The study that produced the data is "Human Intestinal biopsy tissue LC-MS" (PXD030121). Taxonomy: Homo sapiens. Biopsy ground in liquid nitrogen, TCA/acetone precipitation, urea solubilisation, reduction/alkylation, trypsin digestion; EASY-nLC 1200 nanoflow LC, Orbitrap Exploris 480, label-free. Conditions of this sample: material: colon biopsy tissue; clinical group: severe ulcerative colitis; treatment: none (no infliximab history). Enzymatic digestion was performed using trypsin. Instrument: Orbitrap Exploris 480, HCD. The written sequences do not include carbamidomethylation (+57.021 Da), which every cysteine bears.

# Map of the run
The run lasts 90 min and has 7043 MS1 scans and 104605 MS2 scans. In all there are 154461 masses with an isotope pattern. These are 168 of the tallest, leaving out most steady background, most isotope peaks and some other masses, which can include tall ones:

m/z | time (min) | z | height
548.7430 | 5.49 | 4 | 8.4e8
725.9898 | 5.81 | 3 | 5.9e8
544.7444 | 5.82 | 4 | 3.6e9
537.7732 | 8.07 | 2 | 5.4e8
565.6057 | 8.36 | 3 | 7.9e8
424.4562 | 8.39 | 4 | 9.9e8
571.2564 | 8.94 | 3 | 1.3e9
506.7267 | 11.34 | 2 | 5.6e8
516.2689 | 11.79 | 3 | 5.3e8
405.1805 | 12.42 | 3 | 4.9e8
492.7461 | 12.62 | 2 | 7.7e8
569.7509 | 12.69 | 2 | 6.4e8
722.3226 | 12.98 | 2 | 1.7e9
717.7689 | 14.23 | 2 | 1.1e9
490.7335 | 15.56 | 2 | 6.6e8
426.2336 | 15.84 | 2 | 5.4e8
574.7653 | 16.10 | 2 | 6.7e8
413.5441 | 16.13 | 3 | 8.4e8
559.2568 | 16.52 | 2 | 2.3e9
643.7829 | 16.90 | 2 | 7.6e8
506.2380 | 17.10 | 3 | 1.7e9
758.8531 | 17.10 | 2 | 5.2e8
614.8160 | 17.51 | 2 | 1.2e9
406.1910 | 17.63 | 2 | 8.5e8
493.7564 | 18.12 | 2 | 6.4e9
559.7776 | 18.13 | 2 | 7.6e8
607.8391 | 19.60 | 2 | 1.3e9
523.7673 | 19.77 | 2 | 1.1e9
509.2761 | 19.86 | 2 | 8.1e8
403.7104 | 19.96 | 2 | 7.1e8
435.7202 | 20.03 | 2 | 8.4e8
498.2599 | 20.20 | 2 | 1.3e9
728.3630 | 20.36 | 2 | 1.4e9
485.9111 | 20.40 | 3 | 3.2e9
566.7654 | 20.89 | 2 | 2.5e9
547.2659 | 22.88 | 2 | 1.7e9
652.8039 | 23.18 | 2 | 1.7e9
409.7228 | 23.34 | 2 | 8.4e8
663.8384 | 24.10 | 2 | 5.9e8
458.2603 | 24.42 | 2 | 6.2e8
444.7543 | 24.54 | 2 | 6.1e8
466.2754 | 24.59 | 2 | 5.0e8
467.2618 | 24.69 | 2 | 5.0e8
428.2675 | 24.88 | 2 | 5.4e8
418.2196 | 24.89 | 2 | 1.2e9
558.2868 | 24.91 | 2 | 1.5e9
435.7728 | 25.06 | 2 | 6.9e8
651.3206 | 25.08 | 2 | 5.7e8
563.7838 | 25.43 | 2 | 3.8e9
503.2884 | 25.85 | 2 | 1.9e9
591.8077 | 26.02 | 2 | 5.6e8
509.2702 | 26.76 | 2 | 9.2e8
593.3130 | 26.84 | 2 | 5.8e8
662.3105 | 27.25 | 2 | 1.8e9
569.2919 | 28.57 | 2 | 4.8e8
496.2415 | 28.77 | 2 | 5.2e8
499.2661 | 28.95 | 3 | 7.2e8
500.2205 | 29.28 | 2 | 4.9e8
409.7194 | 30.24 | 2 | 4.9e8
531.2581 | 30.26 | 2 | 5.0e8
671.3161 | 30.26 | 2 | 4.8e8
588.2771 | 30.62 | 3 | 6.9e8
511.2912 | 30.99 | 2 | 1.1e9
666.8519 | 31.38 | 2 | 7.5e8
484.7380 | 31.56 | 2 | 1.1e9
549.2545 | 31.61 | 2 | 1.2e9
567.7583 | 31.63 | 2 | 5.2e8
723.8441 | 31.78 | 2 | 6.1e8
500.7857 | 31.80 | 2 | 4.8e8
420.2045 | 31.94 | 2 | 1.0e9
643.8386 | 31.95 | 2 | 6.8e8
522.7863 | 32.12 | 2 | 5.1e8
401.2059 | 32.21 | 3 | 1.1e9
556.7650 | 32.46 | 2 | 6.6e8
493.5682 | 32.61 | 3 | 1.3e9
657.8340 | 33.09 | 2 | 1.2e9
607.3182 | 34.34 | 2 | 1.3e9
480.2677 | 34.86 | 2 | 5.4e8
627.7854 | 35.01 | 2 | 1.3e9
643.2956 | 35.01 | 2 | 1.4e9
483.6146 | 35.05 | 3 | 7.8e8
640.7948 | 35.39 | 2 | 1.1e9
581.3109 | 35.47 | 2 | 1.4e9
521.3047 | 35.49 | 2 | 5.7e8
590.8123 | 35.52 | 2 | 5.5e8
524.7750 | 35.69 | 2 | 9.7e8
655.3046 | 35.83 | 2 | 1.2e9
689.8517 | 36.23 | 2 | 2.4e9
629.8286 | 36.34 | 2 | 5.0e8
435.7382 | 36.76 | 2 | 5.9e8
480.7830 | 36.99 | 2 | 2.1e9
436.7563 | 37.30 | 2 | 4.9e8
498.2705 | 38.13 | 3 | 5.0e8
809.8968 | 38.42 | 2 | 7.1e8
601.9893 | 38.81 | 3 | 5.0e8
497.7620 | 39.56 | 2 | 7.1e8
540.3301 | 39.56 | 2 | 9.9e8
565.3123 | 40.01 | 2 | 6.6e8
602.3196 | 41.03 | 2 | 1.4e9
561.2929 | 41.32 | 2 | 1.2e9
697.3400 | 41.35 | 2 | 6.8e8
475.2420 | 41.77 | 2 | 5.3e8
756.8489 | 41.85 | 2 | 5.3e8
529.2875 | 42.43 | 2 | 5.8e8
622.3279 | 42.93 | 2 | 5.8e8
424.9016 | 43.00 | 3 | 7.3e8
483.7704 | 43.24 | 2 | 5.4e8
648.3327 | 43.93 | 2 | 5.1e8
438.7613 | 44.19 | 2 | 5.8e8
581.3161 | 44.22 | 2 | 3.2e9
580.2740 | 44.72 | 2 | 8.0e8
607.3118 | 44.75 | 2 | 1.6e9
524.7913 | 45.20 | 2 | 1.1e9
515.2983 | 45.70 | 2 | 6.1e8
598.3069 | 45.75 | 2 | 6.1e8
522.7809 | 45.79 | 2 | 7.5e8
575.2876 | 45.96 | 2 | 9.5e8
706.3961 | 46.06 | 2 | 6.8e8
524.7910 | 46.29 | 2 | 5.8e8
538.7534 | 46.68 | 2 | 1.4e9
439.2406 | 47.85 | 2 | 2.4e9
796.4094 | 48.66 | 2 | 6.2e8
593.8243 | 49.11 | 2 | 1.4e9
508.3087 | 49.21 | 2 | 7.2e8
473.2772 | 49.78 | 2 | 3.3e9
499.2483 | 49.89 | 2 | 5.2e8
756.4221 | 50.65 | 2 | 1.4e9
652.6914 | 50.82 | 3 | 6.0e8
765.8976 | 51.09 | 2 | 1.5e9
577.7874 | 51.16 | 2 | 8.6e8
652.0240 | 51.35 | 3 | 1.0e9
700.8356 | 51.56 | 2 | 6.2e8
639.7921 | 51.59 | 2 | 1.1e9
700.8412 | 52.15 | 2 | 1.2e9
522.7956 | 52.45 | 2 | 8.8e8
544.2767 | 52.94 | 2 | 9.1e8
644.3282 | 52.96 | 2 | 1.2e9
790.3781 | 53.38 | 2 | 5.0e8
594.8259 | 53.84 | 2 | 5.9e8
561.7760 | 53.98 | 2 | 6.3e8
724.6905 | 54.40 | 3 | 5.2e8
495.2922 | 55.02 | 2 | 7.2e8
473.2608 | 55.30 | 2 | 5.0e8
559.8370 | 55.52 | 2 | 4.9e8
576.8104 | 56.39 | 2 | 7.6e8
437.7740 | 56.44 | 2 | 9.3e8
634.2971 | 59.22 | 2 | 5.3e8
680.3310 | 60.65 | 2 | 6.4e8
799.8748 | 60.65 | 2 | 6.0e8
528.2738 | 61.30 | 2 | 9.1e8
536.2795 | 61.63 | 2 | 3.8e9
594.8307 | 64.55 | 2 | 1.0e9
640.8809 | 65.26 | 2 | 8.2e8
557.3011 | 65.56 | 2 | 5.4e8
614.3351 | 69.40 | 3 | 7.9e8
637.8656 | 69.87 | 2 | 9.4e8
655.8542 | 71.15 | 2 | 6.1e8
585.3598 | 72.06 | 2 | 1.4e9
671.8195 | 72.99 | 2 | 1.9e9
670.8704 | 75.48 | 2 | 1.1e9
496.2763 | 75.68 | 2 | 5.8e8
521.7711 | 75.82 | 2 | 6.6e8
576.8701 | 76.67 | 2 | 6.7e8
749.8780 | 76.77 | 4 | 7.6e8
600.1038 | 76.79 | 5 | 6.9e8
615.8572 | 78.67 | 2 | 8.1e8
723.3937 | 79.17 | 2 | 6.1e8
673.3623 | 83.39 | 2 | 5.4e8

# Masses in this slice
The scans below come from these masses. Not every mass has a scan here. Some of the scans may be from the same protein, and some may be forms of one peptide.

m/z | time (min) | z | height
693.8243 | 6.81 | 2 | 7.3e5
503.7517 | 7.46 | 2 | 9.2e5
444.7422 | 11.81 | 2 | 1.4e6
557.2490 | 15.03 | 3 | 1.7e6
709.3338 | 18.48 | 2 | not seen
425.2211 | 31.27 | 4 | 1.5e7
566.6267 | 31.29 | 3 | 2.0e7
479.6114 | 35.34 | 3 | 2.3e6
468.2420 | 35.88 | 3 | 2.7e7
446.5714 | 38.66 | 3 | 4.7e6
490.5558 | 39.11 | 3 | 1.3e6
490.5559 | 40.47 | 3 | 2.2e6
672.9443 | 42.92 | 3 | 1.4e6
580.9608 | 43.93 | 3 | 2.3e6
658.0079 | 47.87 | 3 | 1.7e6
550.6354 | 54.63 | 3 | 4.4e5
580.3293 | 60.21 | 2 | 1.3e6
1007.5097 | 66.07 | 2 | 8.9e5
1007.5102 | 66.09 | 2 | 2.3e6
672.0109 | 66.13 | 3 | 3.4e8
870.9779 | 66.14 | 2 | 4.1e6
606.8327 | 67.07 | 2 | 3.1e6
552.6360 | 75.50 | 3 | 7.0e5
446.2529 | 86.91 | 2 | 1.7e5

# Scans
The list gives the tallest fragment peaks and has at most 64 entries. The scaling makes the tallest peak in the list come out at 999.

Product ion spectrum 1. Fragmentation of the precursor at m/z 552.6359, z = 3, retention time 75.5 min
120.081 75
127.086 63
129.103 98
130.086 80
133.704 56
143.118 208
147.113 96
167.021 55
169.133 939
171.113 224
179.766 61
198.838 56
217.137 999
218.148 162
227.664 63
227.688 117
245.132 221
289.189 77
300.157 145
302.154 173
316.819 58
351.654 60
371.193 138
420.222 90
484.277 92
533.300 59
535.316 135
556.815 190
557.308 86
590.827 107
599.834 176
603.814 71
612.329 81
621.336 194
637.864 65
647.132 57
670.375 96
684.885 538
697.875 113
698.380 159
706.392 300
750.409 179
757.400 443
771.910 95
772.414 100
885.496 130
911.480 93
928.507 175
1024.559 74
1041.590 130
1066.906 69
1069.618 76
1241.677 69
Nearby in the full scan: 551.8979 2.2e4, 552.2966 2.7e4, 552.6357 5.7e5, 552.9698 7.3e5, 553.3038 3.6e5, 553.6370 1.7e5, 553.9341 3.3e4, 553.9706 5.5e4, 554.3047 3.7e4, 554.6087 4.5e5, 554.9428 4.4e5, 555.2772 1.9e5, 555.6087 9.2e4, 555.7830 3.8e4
Identified fragments:
129.103	y1-H2O
130.086	y1-NH3
143.118	GL-CO internal
147.113	y1
171.113	GL internal
217.137	a2
218.148	y2
245.132	b2
289.189	y3
300.157	GLE internal
302.154	b3
371.193	GLEA internal
420.222	y4
556.815	y10^2
612.329	y11-H2O^2
621.336	y11^2
670.375	y6
697.875	y13-NH3^2
698.380	y13-NH3^2 13C
706.392	y13^2
757.400	y7
771.910	y14^2
772.414	y14^2 13C
911.480	y8-NH3
928.507	y8
1024.559	y9-NH3
1041.590	y9
1241.677	y11
What it could be: {"LMGLEALK[+43.0058]SHIMAAK": "high, 90%"}
Source protein: T-complex protein 1 subunit epsilon (CCT5, P48643)

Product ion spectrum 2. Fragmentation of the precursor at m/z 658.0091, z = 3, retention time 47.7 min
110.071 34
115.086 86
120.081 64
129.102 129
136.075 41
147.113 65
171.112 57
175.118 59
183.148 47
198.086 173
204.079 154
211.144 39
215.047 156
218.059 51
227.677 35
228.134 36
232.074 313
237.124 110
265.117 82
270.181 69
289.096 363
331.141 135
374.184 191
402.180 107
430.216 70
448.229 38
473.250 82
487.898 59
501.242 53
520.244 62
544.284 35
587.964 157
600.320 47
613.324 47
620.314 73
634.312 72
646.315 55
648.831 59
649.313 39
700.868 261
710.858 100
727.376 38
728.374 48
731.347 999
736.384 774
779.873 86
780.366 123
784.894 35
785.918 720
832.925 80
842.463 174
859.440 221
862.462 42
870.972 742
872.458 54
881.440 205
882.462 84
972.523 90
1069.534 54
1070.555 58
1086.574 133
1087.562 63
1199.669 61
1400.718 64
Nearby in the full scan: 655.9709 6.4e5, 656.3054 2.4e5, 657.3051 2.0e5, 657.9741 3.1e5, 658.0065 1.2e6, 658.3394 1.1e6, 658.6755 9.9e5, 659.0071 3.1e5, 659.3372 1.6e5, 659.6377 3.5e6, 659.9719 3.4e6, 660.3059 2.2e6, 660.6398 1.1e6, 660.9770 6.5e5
Identified fragments:
171.112	GL internal
175.118	y1
204.079	a2
218.059	CG internal
228.134	NL internal
232.074	b2
270.181	GLV internal
289.096	b3
331.141	CGL internal
374.184	a4
402.180	b4
448.229	y3
473.250	a5
501.242	b5
600.320	y10^2
648.831	y11-NH3^2
700.868	y12^2
727.376	y13-H2O^2
731.347	y6
736.384	y13^2
785.918	y14^2
842.463	y15^2
859.440	y7
862.462	y16-NH3^2
870.972	y16^2
972.523	y8
1069.534	y9-NH3
1086.574	y9
1199.669	y10
1400.718	y12
What it could be: {"ACGLVASNLNLKPGECLR": "very high, 99%"}
Source protein: Galectin-1 (LGALS1, P09382)

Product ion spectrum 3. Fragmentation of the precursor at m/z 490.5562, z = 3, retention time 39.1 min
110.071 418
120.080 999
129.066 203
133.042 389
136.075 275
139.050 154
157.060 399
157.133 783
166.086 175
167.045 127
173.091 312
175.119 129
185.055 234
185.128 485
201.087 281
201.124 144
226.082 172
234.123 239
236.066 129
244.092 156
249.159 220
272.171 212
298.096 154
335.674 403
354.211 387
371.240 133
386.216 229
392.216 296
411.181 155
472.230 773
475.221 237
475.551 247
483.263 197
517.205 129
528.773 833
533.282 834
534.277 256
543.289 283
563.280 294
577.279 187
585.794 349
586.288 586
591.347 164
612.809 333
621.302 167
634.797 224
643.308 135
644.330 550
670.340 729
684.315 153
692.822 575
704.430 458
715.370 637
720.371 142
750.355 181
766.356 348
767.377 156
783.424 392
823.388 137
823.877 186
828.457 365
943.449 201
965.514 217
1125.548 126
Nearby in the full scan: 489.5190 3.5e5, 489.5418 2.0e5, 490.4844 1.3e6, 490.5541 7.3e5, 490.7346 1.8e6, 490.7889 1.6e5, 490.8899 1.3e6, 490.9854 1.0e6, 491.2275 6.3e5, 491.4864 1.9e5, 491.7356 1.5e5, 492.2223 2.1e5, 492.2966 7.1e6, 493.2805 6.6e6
Identified fragments:
110.071	imm. H
120.080	imm. F
133.042	imm. C(cam)
175.119	y1
185.055	b2-H2O
272.171	y2
335.674	y5^2
386.216	y3
392.216	y6^2
411.181	CLH internal
472.230	y7^2
528.773	y8^2
533.282	y4
577.279	y9^2
670.340	y5
783.424	y6
943.449	y7
What it could be: {"DSNN[-17.0265]LCLHFNPR": "low, 40%", "DSN[-17.0265]NLCLHFNPR": "very low, 35%", "something else": "very low, 25%"}
The site of the modification is ambiguous.
Source protein: Galectin-1 (LGALS1, P09382), if the peptide is right

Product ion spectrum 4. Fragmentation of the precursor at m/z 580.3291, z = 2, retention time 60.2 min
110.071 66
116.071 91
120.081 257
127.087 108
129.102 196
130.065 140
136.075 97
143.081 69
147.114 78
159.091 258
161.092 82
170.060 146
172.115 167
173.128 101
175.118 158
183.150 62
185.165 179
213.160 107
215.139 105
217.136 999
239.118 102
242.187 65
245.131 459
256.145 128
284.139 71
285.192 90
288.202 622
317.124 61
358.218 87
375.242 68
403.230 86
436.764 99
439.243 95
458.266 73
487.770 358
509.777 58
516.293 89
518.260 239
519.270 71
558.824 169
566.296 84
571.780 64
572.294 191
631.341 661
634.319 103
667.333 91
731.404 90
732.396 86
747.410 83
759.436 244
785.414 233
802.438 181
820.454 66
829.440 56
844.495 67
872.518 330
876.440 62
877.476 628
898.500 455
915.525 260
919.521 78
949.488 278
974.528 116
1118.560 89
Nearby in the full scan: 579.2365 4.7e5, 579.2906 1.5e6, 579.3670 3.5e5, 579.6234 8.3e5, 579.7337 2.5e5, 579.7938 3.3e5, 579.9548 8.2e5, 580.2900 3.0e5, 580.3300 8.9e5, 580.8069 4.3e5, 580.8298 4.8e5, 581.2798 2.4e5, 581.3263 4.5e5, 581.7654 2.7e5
Identified fragments:
175.118	y1
217.136	a2
245.131	b2
285.192	LK[+43.0058] internal
288.202	y2
358.218	b3
403.230	y3
458.266	y7^2
518.260	y4
631.341	y5
785.414	y6-NH3
802.438	y6
898.500	y7-NH3
915.525	y7
What it could be: {"MILK[+43.0058]IDDIR": "high, 90%"}
Source protein: T-complex protein 1 subunit epsilon (CCT5, P48643)

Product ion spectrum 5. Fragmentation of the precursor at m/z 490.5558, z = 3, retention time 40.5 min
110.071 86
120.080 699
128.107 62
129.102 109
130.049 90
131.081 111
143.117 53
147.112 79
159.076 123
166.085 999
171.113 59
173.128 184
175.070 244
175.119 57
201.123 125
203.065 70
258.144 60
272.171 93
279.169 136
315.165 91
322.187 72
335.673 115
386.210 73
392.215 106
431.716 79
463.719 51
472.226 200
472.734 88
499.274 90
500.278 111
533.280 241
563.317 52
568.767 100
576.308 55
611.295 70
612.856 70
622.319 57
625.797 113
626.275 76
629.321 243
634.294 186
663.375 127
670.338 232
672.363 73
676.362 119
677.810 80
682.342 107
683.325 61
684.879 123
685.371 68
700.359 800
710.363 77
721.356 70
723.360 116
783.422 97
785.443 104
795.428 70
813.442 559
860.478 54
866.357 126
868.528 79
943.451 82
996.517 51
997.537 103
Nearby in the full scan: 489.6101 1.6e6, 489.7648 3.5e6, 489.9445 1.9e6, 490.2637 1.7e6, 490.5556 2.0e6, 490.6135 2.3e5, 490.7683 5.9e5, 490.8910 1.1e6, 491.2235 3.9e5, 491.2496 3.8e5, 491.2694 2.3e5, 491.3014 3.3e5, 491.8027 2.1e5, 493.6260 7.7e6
Identified fragments:
110.071	imm. H
120.080	imm. F
175.070	a2
175.119	y1
203.065	b2
272.171	y2
335.673	y5^2
386.210	y3
392.215	y6^2
463.719	y7-NH3^2
472.226	y7^2
533.280	y4
568.767	y9-NH3^2
634.294	y10^2
670.338	y5
677.810	y11^2
783.422	y6
943.451	y7
What it could be: {"DSNN[-17.0265]LCLHFNPR": "low, 40%", "DSN[-17.0265]NLCLHFNPR": "very low, 35%", "something else": "very low, 25%"}
The site of the modification is ambiguous.
Source protein: Galectin-1 (LGALS1, P09382), if the peptide is right

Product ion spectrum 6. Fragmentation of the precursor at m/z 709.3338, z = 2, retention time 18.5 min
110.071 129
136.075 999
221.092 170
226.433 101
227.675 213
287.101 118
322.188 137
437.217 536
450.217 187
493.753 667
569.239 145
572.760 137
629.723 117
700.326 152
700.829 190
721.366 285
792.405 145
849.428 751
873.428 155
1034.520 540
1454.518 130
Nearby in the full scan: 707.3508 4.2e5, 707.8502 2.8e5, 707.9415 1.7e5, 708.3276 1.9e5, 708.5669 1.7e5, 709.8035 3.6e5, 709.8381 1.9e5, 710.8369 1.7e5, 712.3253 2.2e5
Identified fragments:
136.075	imm. Y
221.092	b2
450.217	y4
569.239	b5
700.326	p-H2O^2
700.829	p-H2O^2 13C
721.366	y7
792.405	y8
849.428	y9
1034.520	y11
What it could be: {"YGYGQGAGTLSTDK": "high, 90%"}
Source protein: Cysteine and glycine-rich protein 1 (CSRP1, P21291)

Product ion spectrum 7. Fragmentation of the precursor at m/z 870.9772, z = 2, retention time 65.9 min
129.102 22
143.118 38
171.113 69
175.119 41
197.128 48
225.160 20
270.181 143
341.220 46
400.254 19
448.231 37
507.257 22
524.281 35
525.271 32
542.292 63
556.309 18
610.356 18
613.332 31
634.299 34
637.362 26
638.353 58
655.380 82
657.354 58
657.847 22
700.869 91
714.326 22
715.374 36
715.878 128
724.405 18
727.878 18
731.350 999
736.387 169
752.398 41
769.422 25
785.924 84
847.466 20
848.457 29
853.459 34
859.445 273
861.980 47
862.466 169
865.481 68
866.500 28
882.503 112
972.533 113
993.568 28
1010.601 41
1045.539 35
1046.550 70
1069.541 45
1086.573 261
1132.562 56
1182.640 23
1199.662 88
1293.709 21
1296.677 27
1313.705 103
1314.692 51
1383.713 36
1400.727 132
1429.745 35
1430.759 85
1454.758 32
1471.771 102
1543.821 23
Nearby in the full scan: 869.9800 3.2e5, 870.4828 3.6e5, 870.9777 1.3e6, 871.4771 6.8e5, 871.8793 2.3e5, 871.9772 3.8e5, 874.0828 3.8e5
Compared with scan 2, the neutral mass is about 231.07 Da lighter. The peaks in common include that scan's y7, y8, y9, y10, y12, y12^2, y13^2 and y14^2. Shifted by that mass: scan 2's b4 to 171.113 (b2 here), b5 to 270.181 (b3 here).
Identified fragments:
143.118	a2
171.113	b2
175.119	y1
270.181	b3
341.220	b4
448.231	y3
524.281	b6-H2O
525.271	b6-NH3
542.292	b6
634.299	y5
637.362	b7-H2O
638.353	b7-NH3
655.380	b7
657.354	y11^2
700.869	y12^2
714.326	y6-NH3
727.878	y13-NH3^2
731.350	y6
736.387	y13^2
752.398	b8-NH3
769.422	b8
785.924	y14^2
859.445	y7
861.980	p-H2O^2
862.466	p-NH3^2
865.481	b9-NH3
882.503	b9
972.533	y8
993.568	b10-NH3
1010.601	b10
1069.541	y9-NH3
1086.573	y9
1182.640	y10-NH3
1199.662	y10
1293.709	b13
1296.677	y11-NH3
1313.705	y11
1383.713	y12-NH3
1400.727	y12
1454.758	y13-NH3
1471.771	y13
What it could be: {"GLVASNLNLKPGECLR": "very high, 99%"}
Source protein: Galectin-1 (LGALS1, P09382)

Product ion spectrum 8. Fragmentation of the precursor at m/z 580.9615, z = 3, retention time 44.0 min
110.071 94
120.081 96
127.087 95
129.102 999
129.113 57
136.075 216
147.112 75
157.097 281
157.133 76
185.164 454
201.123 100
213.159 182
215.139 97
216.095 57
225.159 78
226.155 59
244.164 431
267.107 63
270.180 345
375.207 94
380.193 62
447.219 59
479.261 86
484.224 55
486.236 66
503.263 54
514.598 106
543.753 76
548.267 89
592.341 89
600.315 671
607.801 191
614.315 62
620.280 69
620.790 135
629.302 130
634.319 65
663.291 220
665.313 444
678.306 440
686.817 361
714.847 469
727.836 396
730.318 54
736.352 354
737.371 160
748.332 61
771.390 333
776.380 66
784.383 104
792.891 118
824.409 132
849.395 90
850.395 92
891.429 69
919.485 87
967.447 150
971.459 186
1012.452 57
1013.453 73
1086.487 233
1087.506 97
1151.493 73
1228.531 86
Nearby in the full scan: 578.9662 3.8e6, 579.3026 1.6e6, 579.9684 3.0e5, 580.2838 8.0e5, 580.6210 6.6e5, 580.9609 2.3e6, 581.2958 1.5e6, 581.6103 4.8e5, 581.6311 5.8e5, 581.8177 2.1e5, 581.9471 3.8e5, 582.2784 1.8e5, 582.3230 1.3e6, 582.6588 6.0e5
Identified fragments:
110.071	imm. H
120.081	imm. F
129.102	a2
147.112	y1
157.097	b2
185.164	VI-CO internal
213.159	VI internal
226.155	y2-H2O
244.164	y2
270.180	b3
375.207	y3
486.236	y8^2
503.263	y4
543.753	y9^2
600.315	y5
620.790	y10-NH3^2
629.302	y10^2
678.306	y11-NH3^2
686.817	y11^2
727.836	y12-NH3^2
736.352	y12^2
737.371	y6
784.383	y13-NH3^2
792.891	y13^2
824.409	y7
1086.487	y9
What it could be: {"GVIVDK[+43.0058]DFSHPQMPK": "high, 90%"}
Source protein: T-complex protein 1 subunit epsilon (CCT5, P48643)

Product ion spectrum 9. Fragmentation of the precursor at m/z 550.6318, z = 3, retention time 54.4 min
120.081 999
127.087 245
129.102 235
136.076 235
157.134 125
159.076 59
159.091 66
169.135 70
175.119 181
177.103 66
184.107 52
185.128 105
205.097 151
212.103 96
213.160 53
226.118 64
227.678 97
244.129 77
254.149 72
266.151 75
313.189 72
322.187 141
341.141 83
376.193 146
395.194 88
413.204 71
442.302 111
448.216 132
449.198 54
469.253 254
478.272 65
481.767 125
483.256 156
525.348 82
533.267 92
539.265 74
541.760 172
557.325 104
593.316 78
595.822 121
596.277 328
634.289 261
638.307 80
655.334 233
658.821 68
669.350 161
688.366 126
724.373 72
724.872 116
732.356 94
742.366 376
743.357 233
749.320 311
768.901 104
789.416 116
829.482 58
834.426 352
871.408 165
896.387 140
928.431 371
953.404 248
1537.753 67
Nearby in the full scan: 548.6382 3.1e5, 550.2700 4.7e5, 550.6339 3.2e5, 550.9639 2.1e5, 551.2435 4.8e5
Identified fragments:
120.081	imm. F
157.134	a2
175.119	y1
185.128	b2
313.189	b3
478.272	y4
481.767	y8^2
595.822	y10^2
638.307	y5
669.350	y11^2
688.366	b6
724.373	y12-H2O^2
724.872	y12-NH3^2
768.901	y13^2
834.426	y7
What it could be: {"LAQFIDKPVCFVGR": "very high, 99%"}
Source protein: Replication protein A 14 kDa subunit (RPA3, P35244)

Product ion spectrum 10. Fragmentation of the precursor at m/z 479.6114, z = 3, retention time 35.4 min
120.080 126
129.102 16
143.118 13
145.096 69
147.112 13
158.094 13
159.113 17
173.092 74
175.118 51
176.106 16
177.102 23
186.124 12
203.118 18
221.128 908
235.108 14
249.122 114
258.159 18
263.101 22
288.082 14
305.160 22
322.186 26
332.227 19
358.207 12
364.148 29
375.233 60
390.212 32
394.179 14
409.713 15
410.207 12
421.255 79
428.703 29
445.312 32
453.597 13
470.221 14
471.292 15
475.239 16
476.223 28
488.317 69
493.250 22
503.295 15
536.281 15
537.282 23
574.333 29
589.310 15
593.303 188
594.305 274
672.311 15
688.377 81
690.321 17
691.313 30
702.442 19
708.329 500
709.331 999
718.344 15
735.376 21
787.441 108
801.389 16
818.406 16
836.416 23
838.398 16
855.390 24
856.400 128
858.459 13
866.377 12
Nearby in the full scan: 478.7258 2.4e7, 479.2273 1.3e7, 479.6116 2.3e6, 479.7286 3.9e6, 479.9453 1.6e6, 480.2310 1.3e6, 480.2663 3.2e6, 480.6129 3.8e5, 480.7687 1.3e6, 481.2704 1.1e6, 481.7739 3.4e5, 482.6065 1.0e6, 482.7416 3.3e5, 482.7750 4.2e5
Identified fragments:
129.102	y1-H2O
147.112	y1
358.207	y3-NH3
375.233	y3
394.179	b3
409.713	b7-H2O^2
410.207	b7-NH3^2
471.292	y4-NH3
475.239	b4-H2O
476.223	b4-NH3
488.317	y4
493.250	b4
589.310	b5-NH3
702.442	y6
718.344	b6-NH3
735.376	b6
818.406	b7-H2O
836.416	b7
What it could be: {"QQHVIETLIGK[+43.0058]K": "very low, 35%", "something else": "moderate, 65%"}
Source protein: T-complex protein 1 subunit epsilon (CCT5, P48643), if the peptide is right

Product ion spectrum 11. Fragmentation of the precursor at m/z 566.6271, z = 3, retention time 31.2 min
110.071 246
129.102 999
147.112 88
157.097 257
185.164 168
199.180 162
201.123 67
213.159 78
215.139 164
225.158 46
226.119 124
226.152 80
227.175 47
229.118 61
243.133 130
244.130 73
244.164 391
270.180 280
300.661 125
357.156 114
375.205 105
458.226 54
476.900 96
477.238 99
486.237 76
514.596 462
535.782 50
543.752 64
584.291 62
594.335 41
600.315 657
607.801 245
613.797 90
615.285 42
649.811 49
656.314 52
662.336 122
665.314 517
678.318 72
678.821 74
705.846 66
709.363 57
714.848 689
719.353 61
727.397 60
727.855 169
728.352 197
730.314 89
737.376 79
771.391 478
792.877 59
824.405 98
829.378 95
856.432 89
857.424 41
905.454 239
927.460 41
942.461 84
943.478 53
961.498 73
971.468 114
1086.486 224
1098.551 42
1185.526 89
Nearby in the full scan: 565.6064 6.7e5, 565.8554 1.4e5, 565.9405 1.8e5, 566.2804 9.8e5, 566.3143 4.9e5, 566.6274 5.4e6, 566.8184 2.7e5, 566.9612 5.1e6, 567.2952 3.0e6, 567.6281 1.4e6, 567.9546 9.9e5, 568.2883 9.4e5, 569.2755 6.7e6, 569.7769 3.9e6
Against scan 8, the neutral mass is about 43.00 Da lighter. Recurring here: scan 8's y1, y2, y3, y5, y6, y7, y8^2 and y9^2. Shifted by that mass, divided by the ion's charge: scan 8's y10^2 to 607.801, y11^2 to 665.314, y12^2 to 714.848, y13^2 to 771.391.
Identified fragments:
110.071	imm. H
129.102	a2
147.112	y1
157.097	b2
185.164	VI-CO internal
213.159	VI internal
226.119	PQ internal
226.152	y2-H2O
244.130	DK internal
244.164	y2
270.180	b3
300.661	y5^2
357.156	PQM internal
375.205	y3
458.226	VDKD internal
476.900	y12^3
477.238	y8-H2O^2
486.237	y8^2
514.596	y13^3
543.752	y9^2
600.315	y5
607.801	y10^2
656.314	y11-H2O^2
662.336	b12^2
665.314	y11^2
705.846	y12-H2O^2
714.848	y12^2
727.397	b7
727.855	b13^2
728.352	b13^2 13C
737.376	y6
771.391	y13^2
824.405	y7
943.478	b9-H2O
961.498	b9
971.468	y8
1098.551	b10
What it could be: {"GVIVDKDFSHPQMPK": "very high, 99%"}
Source protein: T-complex protein 1 subunit epsilon (CCT5, P48643)

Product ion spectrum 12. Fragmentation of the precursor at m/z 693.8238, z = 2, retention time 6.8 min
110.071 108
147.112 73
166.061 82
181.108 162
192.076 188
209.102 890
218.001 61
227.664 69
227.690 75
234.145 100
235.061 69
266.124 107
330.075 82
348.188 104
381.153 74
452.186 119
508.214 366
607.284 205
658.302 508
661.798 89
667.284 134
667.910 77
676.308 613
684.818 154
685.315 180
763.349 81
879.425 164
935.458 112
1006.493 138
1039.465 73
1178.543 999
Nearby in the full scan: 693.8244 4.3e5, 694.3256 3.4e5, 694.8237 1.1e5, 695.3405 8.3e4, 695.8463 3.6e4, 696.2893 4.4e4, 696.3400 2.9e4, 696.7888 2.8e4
Identified fragments:
110.071	imm. H
147.112	y1
181.108	a2
209.102	b2
234.145	y2
266.124	b3
348.188	y3
381.153	b4
452.186	b5
508.214	y4
607.284	y5
658.302	y12^2
667.284	b7
684.818	p-H2O^2
685.315	p-NH3^2
879.425	b9
935.458	y8
1006.493	y9
1039.465	b10
1178.543	y11
What it could be: {"AHGDANTIVCNSK": "very high, 99%"}
Source protein: Galectin-1 (LGALS1, P09382)

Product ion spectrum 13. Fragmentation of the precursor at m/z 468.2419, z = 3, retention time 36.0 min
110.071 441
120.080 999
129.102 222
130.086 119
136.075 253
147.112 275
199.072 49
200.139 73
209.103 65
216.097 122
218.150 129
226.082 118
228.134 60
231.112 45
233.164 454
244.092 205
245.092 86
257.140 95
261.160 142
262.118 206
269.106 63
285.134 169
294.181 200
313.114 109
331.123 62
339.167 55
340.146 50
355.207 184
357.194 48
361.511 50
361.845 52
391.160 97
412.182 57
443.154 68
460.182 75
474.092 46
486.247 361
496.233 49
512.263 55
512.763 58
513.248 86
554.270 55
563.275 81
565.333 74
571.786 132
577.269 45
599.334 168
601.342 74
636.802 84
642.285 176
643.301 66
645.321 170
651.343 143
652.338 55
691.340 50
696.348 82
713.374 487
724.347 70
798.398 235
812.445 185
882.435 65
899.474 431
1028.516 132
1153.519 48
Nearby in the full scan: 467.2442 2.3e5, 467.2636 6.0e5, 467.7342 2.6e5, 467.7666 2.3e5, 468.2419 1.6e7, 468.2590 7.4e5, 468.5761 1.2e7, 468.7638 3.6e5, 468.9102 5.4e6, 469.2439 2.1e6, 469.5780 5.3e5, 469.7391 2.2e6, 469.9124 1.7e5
Identified fragments:
110.071	imm. H
120.080	imm. F
129.102	y1-H2O
130.086	y1-NH3
147.112	y1
200.139	y2-H2O
209.103	HA internal
216.097	NE-CO internal
218.150	y2
226.082	NE-H2O internal
228.134	NI internal
233.164	a2
244.092	NE internal
261.160	b2
262.118	FN internal
269.106	MH internal
313.114	NES-H2O internal
331.123	NES internal
340.146	MHA internal
355.207	y3
357.194	y6^2
391.160	FNE internal
486.247	y4
496.233	NIMH internal
563.275	y10-NH3^2
571.786	y10^2
599.334	y5
636.802	y11-NH3^2
645.321	y11^2
696.348	y6-NH3
713.374	y6
812.445	y7
882.435	y8-NH3
899.474	y8
1028.516	y9
What it could be: {"IFNESVNIMHAK": "very high, 99%"}
Source protein: Cytochrome P450 4F3 (CYP4F3, Q08477) (or a close relative)

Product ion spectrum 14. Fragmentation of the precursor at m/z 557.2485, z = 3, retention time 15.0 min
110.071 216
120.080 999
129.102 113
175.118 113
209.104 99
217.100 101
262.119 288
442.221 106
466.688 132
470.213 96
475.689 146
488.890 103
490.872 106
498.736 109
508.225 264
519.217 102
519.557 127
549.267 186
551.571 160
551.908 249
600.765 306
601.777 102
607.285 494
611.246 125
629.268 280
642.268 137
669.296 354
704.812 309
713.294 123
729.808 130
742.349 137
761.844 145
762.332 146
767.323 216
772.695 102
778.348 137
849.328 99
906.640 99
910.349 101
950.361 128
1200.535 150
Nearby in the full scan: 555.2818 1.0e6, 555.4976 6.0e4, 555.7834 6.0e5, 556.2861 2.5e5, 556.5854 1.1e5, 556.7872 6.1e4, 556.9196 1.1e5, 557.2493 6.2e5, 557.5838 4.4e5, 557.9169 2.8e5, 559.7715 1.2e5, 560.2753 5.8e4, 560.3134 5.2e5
Identified fragments: no assignments
What it could be: unassigned

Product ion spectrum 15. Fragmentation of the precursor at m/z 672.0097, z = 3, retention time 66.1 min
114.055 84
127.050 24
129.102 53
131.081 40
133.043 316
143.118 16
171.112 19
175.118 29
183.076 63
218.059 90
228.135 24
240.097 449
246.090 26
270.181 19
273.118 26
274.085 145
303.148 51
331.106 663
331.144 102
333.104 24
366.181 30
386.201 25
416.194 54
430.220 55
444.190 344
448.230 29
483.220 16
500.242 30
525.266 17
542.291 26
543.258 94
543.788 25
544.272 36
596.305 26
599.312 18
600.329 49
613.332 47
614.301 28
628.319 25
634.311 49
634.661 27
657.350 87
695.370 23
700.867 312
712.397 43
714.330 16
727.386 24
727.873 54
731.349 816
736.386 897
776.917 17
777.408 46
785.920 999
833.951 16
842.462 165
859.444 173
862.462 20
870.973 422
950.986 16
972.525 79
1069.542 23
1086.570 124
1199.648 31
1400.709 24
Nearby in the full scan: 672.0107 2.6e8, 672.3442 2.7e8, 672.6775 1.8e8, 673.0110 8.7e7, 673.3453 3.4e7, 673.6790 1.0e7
Compared with scan 2, the neutral mass is about 42.00 Da heavier. Shared peaks include that scan's y9, y10, y10^2, y12^2, y13^2, y14^2, y15^2 and y16^2. Shifted by that mass: scan 2's b3 to 331.106, b4 to 444.190.
Identified fragments:
114.055	b1
133.043	imm. C(cam)
143.118	GL-CO internal
171.112	GL internal
175.118	y1
218.059	CG internal
228.135	NL internal
246.090	a2
270.181	GLV internal
273.118	ASN internal
274.085	b2
331.106	b3
331.144	CGL internal
366.181	y6^2
386.201	ASNL internal
416.194	a4
430.220	y3-H2O
444.190	b4
448.230	y3
543.258	b5
543.788	y9^2
600.329	y10^2
614.301	b6
657.350	y11^2
700.867	y12^2
727.386	y13-H2O^2
727.873	y13-NH3^2
731.349	y6
736.386	y13^2
776.917	y14-H2O^2
777.408	y14-NH3^2
785.920	y14^2
833.951	y15-NH3^2
842.462	y15^2
859.444	y7
862.462	y16-NH3^2
870.973	y16^2
950.986	y17^2
972.525	y8
1069.542	y9-NH3
1086.570	y9
1199.648	y10
What it could be: {"[+42.0106]-ACGLVASNLNLKPGECLR": "very high, 99%"}
Source protein: Galectin-1 (LGALS1, P09382)

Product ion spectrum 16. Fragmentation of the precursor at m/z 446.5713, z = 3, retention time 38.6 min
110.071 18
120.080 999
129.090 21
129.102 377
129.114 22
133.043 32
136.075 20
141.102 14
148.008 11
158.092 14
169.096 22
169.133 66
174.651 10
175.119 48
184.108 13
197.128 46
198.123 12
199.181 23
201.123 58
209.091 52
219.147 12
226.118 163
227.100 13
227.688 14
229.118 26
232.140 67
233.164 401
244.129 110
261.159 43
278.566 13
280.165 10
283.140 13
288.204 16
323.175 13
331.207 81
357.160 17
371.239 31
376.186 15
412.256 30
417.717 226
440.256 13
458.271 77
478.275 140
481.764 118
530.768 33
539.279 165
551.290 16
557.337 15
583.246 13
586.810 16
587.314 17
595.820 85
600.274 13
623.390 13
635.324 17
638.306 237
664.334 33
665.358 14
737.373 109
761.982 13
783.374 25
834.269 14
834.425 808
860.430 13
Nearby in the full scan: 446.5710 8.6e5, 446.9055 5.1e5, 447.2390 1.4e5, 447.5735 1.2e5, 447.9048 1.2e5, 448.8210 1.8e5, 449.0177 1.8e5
Compared with scan 9, the neutral mass is about 312.18 Da lighter. Shared peaks include scan 9's y1, y4, y5, y7, y8^2 and y10^2. Shifted by that mass: that scan's b6 to 376.186 (b3 here).
Identified fragments:
120.080	imm. F
129.114	imm. R
133.043	imm. C(cam)
158.092	y1-NH3
169.133	PV-CO internal
175.119	y1
197.128	PV internal
201.123	ID-CO internal
229.118	ID internal
232.140	y2
233.164	a2
244.129	b4-NH3^2
261.159	b2
331.207	y3
357.160	PVC internal
376.186	b3
417.717	y7^2
478.275	y4
481.764	y8^2
530.768	y9-NH3^2
539.279	y9^2
586.810	y10-H2O^2
587.314	y10-H2O^2 13C
595.820	y10^2
638.306	y5
737.373	y6
834.425	y7
860.430	b7
What it could be: {"FIDKPVCFVGR": "very high, 99%"}
Source protein: Replication protein A 14 kDa subunit (RPA3, P35244)

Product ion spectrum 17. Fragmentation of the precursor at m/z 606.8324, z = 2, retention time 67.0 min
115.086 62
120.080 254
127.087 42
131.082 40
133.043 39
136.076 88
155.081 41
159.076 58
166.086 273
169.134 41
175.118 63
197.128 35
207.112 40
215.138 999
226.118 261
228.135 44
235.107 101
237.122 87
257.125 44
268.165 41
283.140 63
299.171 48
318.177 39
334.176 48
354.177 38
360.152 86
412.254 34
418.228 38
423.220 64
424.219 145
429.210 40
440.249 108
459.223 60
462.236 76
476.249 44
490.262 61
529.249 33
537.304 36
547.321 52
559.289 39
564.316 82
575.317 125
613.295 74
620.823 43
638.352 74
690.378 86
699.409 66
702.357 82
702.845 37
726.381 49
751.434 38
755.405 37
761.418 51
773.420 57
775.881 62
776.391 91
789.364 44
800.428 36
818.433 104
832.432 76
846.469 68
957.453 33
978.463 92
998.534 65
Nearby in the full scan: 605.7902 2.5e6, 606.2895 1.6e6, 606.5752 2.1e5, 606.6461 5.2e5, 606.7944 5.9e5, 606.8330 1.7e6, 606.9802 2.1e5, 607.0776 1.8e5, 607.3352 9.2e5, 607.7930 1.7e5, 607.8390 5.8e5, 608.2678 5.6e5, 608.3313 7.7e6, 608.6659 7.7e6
Identified fragments:
136.076	imm. Y
197.128	y2-H2O
207.112	a2
215.138	y2
235.107	b2
299.171	AVQ internal
334.176	b3
412.254	AVQL internal
423.220	y4-NH3
424.219	PTPQ internal
440.249	y4
462.236	b4
547.321	a5
575.317	b5
638.352	y6
751.434	y7
755.405	b7-H2O
773.420	b7
998.534	b9
What it could be: {"YAVQLPTPQPV": "very high, 99%"}
Source protein: WD repeat-containing protein 37 (WDR37, Q9Y2I8)

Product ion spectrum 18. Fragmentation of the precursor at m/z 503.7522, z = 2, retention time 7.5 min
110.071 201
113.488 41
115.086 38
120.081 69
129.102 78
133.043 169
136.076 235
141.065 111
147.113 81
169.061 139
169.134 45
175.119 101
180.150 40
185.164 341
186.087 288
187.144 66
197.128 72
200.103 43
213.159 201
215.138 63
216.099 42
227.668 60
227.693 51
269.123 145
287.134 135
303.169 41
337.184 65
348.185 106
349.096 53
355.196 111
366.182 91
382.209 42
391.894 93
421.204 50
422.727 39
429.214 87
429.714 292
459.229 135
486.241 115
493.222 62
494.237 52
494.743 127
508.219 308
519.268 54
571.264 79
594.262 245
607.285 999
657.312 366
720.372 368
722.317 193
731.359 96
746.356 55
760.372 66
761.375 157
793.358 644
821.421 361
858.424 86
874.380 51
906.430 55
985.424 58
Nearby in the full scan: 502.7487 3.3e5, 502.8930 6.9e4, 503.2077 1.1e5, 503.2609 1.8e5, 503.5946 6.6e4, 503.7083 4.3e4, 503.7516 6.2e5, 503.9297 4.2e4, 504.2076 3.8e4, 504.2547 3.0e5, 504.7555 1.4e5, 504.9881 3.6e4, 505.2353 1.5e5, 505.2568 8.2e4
Against scan 12, this peptide measures about 380.14 Da lighter. Shared peaks include that scan's y1, y3, y4 and y5. Moved by the same mass: that scan's b7 to 287.134 (b3 here).
Identified fragments:
129.102	y1-H2O
133.043	imm. C(cam)
147.113	y1
169.061	b2-NH3
186.087	b2
269.123	b3-H2O
287.134	b3
348.185	y3
382.209	b4-H2O
459.229	y8-H2O^2
494.743	p-H2O^2
508.219	y4
607.285	y5
720.372	y6
821.421	y7
What it could be: {"ANTIVCNSK": "very high, 99%"}
Source protein: Galectin-1 (LGALS1, P09382)

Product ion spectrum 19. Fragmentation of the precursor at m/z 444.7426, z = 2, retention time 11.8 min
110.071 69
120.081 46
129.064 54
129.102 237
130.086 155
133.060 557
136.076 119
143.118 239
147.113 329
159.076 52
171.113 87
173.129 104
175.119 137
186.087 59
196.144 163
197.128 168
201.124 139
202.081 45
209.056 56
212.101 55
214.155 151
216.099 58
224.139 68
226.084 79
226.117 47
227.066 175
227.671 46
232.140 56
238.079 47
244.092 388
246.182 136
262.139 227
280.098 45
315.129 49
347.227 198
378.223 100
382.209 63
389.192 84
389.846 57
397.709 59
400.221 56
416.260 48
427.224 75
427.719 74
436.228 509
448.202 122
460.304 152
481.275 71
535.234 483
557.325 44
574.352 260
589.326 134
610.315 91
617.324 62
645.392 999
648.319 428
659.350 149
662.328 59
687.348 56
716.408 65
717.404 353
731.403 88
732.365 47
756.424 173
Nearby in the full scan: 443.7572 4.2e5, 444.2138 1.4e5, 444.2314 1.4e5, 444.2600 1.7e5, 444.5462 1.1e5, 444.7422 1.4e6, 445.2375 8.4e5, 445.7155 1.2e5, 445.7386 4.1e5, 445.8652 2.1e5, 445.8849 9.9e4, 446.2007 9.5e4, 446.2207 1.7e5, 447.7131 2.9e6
Identified fragments:
129.102	y1-H2O
130.086	y1-NH3
147.113	y1
216.099	a2
226.084	b2-H2O
227.066	b2-NH3
244.092	b2
246.182	y2
315.129	b3
347.227	y3
378.223	y7-H2O^2
400.221	ANLT internal
436.228	p-NH3^2
557.325	y5-NH3
574.352	y5
645.392	y6
756.424	y7-NH3
What it could be: {"DQANLTVK": "very high, 99%"}
Source protein: Galectin-1 (LGALS1, P09382)

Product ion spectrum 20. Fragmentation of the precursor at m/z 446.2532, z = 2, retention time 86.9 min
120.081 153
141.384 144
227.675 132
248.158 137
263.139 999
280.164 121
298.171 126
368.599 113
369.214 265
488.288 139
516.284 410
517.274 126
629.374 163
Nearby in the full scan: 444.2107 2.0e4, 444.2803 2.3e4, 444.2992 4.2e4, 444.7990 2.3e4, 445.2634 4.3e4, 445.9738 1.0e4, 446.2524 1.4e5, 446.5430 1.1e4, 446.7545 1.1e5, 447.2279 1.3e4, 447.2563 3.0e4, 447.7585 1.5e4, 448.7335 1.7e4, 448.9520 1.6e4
Identified fragments:
120.081	imm. F
263.139	y2
280.164	b3-H2O
298.171	b3
369.214	b4
488.288	a5
516.284	b5
629.374	b6
What it could be: {"SPLAFIPF": "high, 95%"}
Source protein: Cytochrome P450 4F3 (CYP4F3, Q08477) (or a close relative)

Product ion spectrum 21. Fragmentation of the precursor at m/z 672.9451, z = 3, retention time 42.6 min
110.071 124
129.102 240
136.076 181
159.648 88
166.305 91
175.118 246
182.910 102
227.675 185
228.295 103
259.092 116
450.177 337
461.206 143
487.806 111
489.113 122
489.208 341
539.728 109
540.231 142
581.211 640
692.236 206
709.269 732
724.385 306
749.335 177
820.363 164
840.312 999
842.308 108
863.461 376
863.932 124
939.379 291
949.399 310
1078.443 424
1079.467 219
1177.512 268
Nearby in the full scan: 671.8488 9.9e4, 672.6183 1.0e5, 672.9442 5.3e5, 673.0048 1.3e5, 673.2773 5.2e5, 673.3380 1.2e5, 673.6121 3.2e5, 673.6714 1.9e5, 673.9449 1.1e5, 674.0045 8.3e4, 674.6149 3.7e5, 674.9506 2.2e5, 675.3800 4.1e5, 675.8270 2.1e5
Identified fragments:
110.071	imm. H
136.076	imm. Y
175.118	y1
259.092	EE internal
450.177	y3
489.208	b4
539.728	b9^2
540.231	b9^2 13C
581.211	y4
709.269	y5
820.363	b7
840.312	y6
939.379	y7
949.399	b8
1078.443	b9
1177.512	b10
What it could be: {"TSHYPYAEEVMQMCDR": "very high, 99%"}
Source protein: Beta-glucuronidase (GUSB, P08236)

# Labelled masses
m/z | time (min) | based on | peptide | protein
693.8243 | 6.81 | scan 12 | AHGDANTIVCNSK | LGALS1
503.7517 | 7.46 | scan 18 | ANTIVCNSK | LGALS1
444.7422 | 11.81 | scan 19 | DQANLTVK | LGALS1
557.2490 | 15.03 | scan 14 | not assigned | -
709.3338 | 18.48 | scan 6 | YGYGQGAGTLSTDK | CSRP1
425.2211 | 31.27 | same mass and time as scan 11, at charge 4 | GVIVDKDFSHPQMPK | CCT5
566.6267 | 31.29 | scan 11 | GVIVDKDFSHPQMPK | CCT5
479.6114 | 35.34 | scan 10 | QQHVIETLIGK[+43.0058]K (only a guess) | CCT5, if the peptide is right
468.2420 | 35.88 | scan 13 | IFNESVNIMHAK | CYP4F3 (or a close relative)
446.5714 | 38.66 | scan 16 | FIDKPVCFVGR | RPA3
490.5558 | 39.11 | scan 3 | DSNN[-17.0265]LCLHFNPR (only a guess) | LGALS1, if the peptide is right
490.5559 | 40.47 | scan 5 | DSNN[-17.0265]LCLHFNPR (only a guess) | LGALS1, if the peptide is right
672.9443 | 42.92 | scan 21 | TSHYPYAEEVMQMCDR | GUSB
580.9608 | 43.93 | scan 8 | GVIVDK[+43.0058]DFSHPQMPK | CCT5
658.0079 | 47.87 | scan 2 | ACGLVASNLNLKPGECLR | LGALS1
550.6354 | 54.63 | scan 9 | LAQFIDKPVCFVGR | RPA3
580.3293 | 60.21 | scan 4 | MILK[+43.0058]IDDIR | CCT5
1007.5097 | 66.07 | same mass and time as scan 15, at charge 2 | [+42.0106]-ACGLVASNLNLKPGECLR | LGALS1
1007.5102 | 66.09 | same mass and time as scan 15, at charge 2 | [+42.0106]-ACGLVASNLNLKPGECLR | LGALS1
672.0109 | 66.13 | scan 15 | [+42.0106]-ACGLVASNLNLKPGECLR | LGALS1
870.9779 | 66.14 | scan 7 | GLVASNLNLKPGECLR | LGALS1
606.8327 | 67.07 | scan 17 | YAVQLPTPQPV | WDR37
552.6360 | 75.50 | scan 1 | LMGLEALK[+43.0058]SHIMAAK | CCT5
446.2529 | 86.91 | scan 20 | SPLAFIPF | CYP4F3 (or a close relative)

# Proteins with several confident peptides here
- Scans 1, 4, 8 and 11: 3 peptides of T-complex protein 1 subunit epsilon (CCT5, P48643). These scans cover residues 28-42, 227-241 and 526-534 of its 541 residues. Scan 10 may belong here too.
- Scans 2, 7, 12, 15, 18 and 19: 5 peptides of Galectin-1 (LGALS1, P09382). These scans cover residues 2-19, 52-64 and 93-100 of its 135 residues. Scans 3 and 5 may belong here too.
- Scans 9 and 16: 2 peptides of Replication protein A 14 kDa subunit (RPA3, P35244). These scans cover residues 17-30 of its 121 residues.
- Scans 13 and 20: 2 peptides of Cytochrome P450 4F3 (CYP4F3, Q08477). These scans cover residues 166-177 and 454-461 of its 520 residues. Each could also come from a close relative.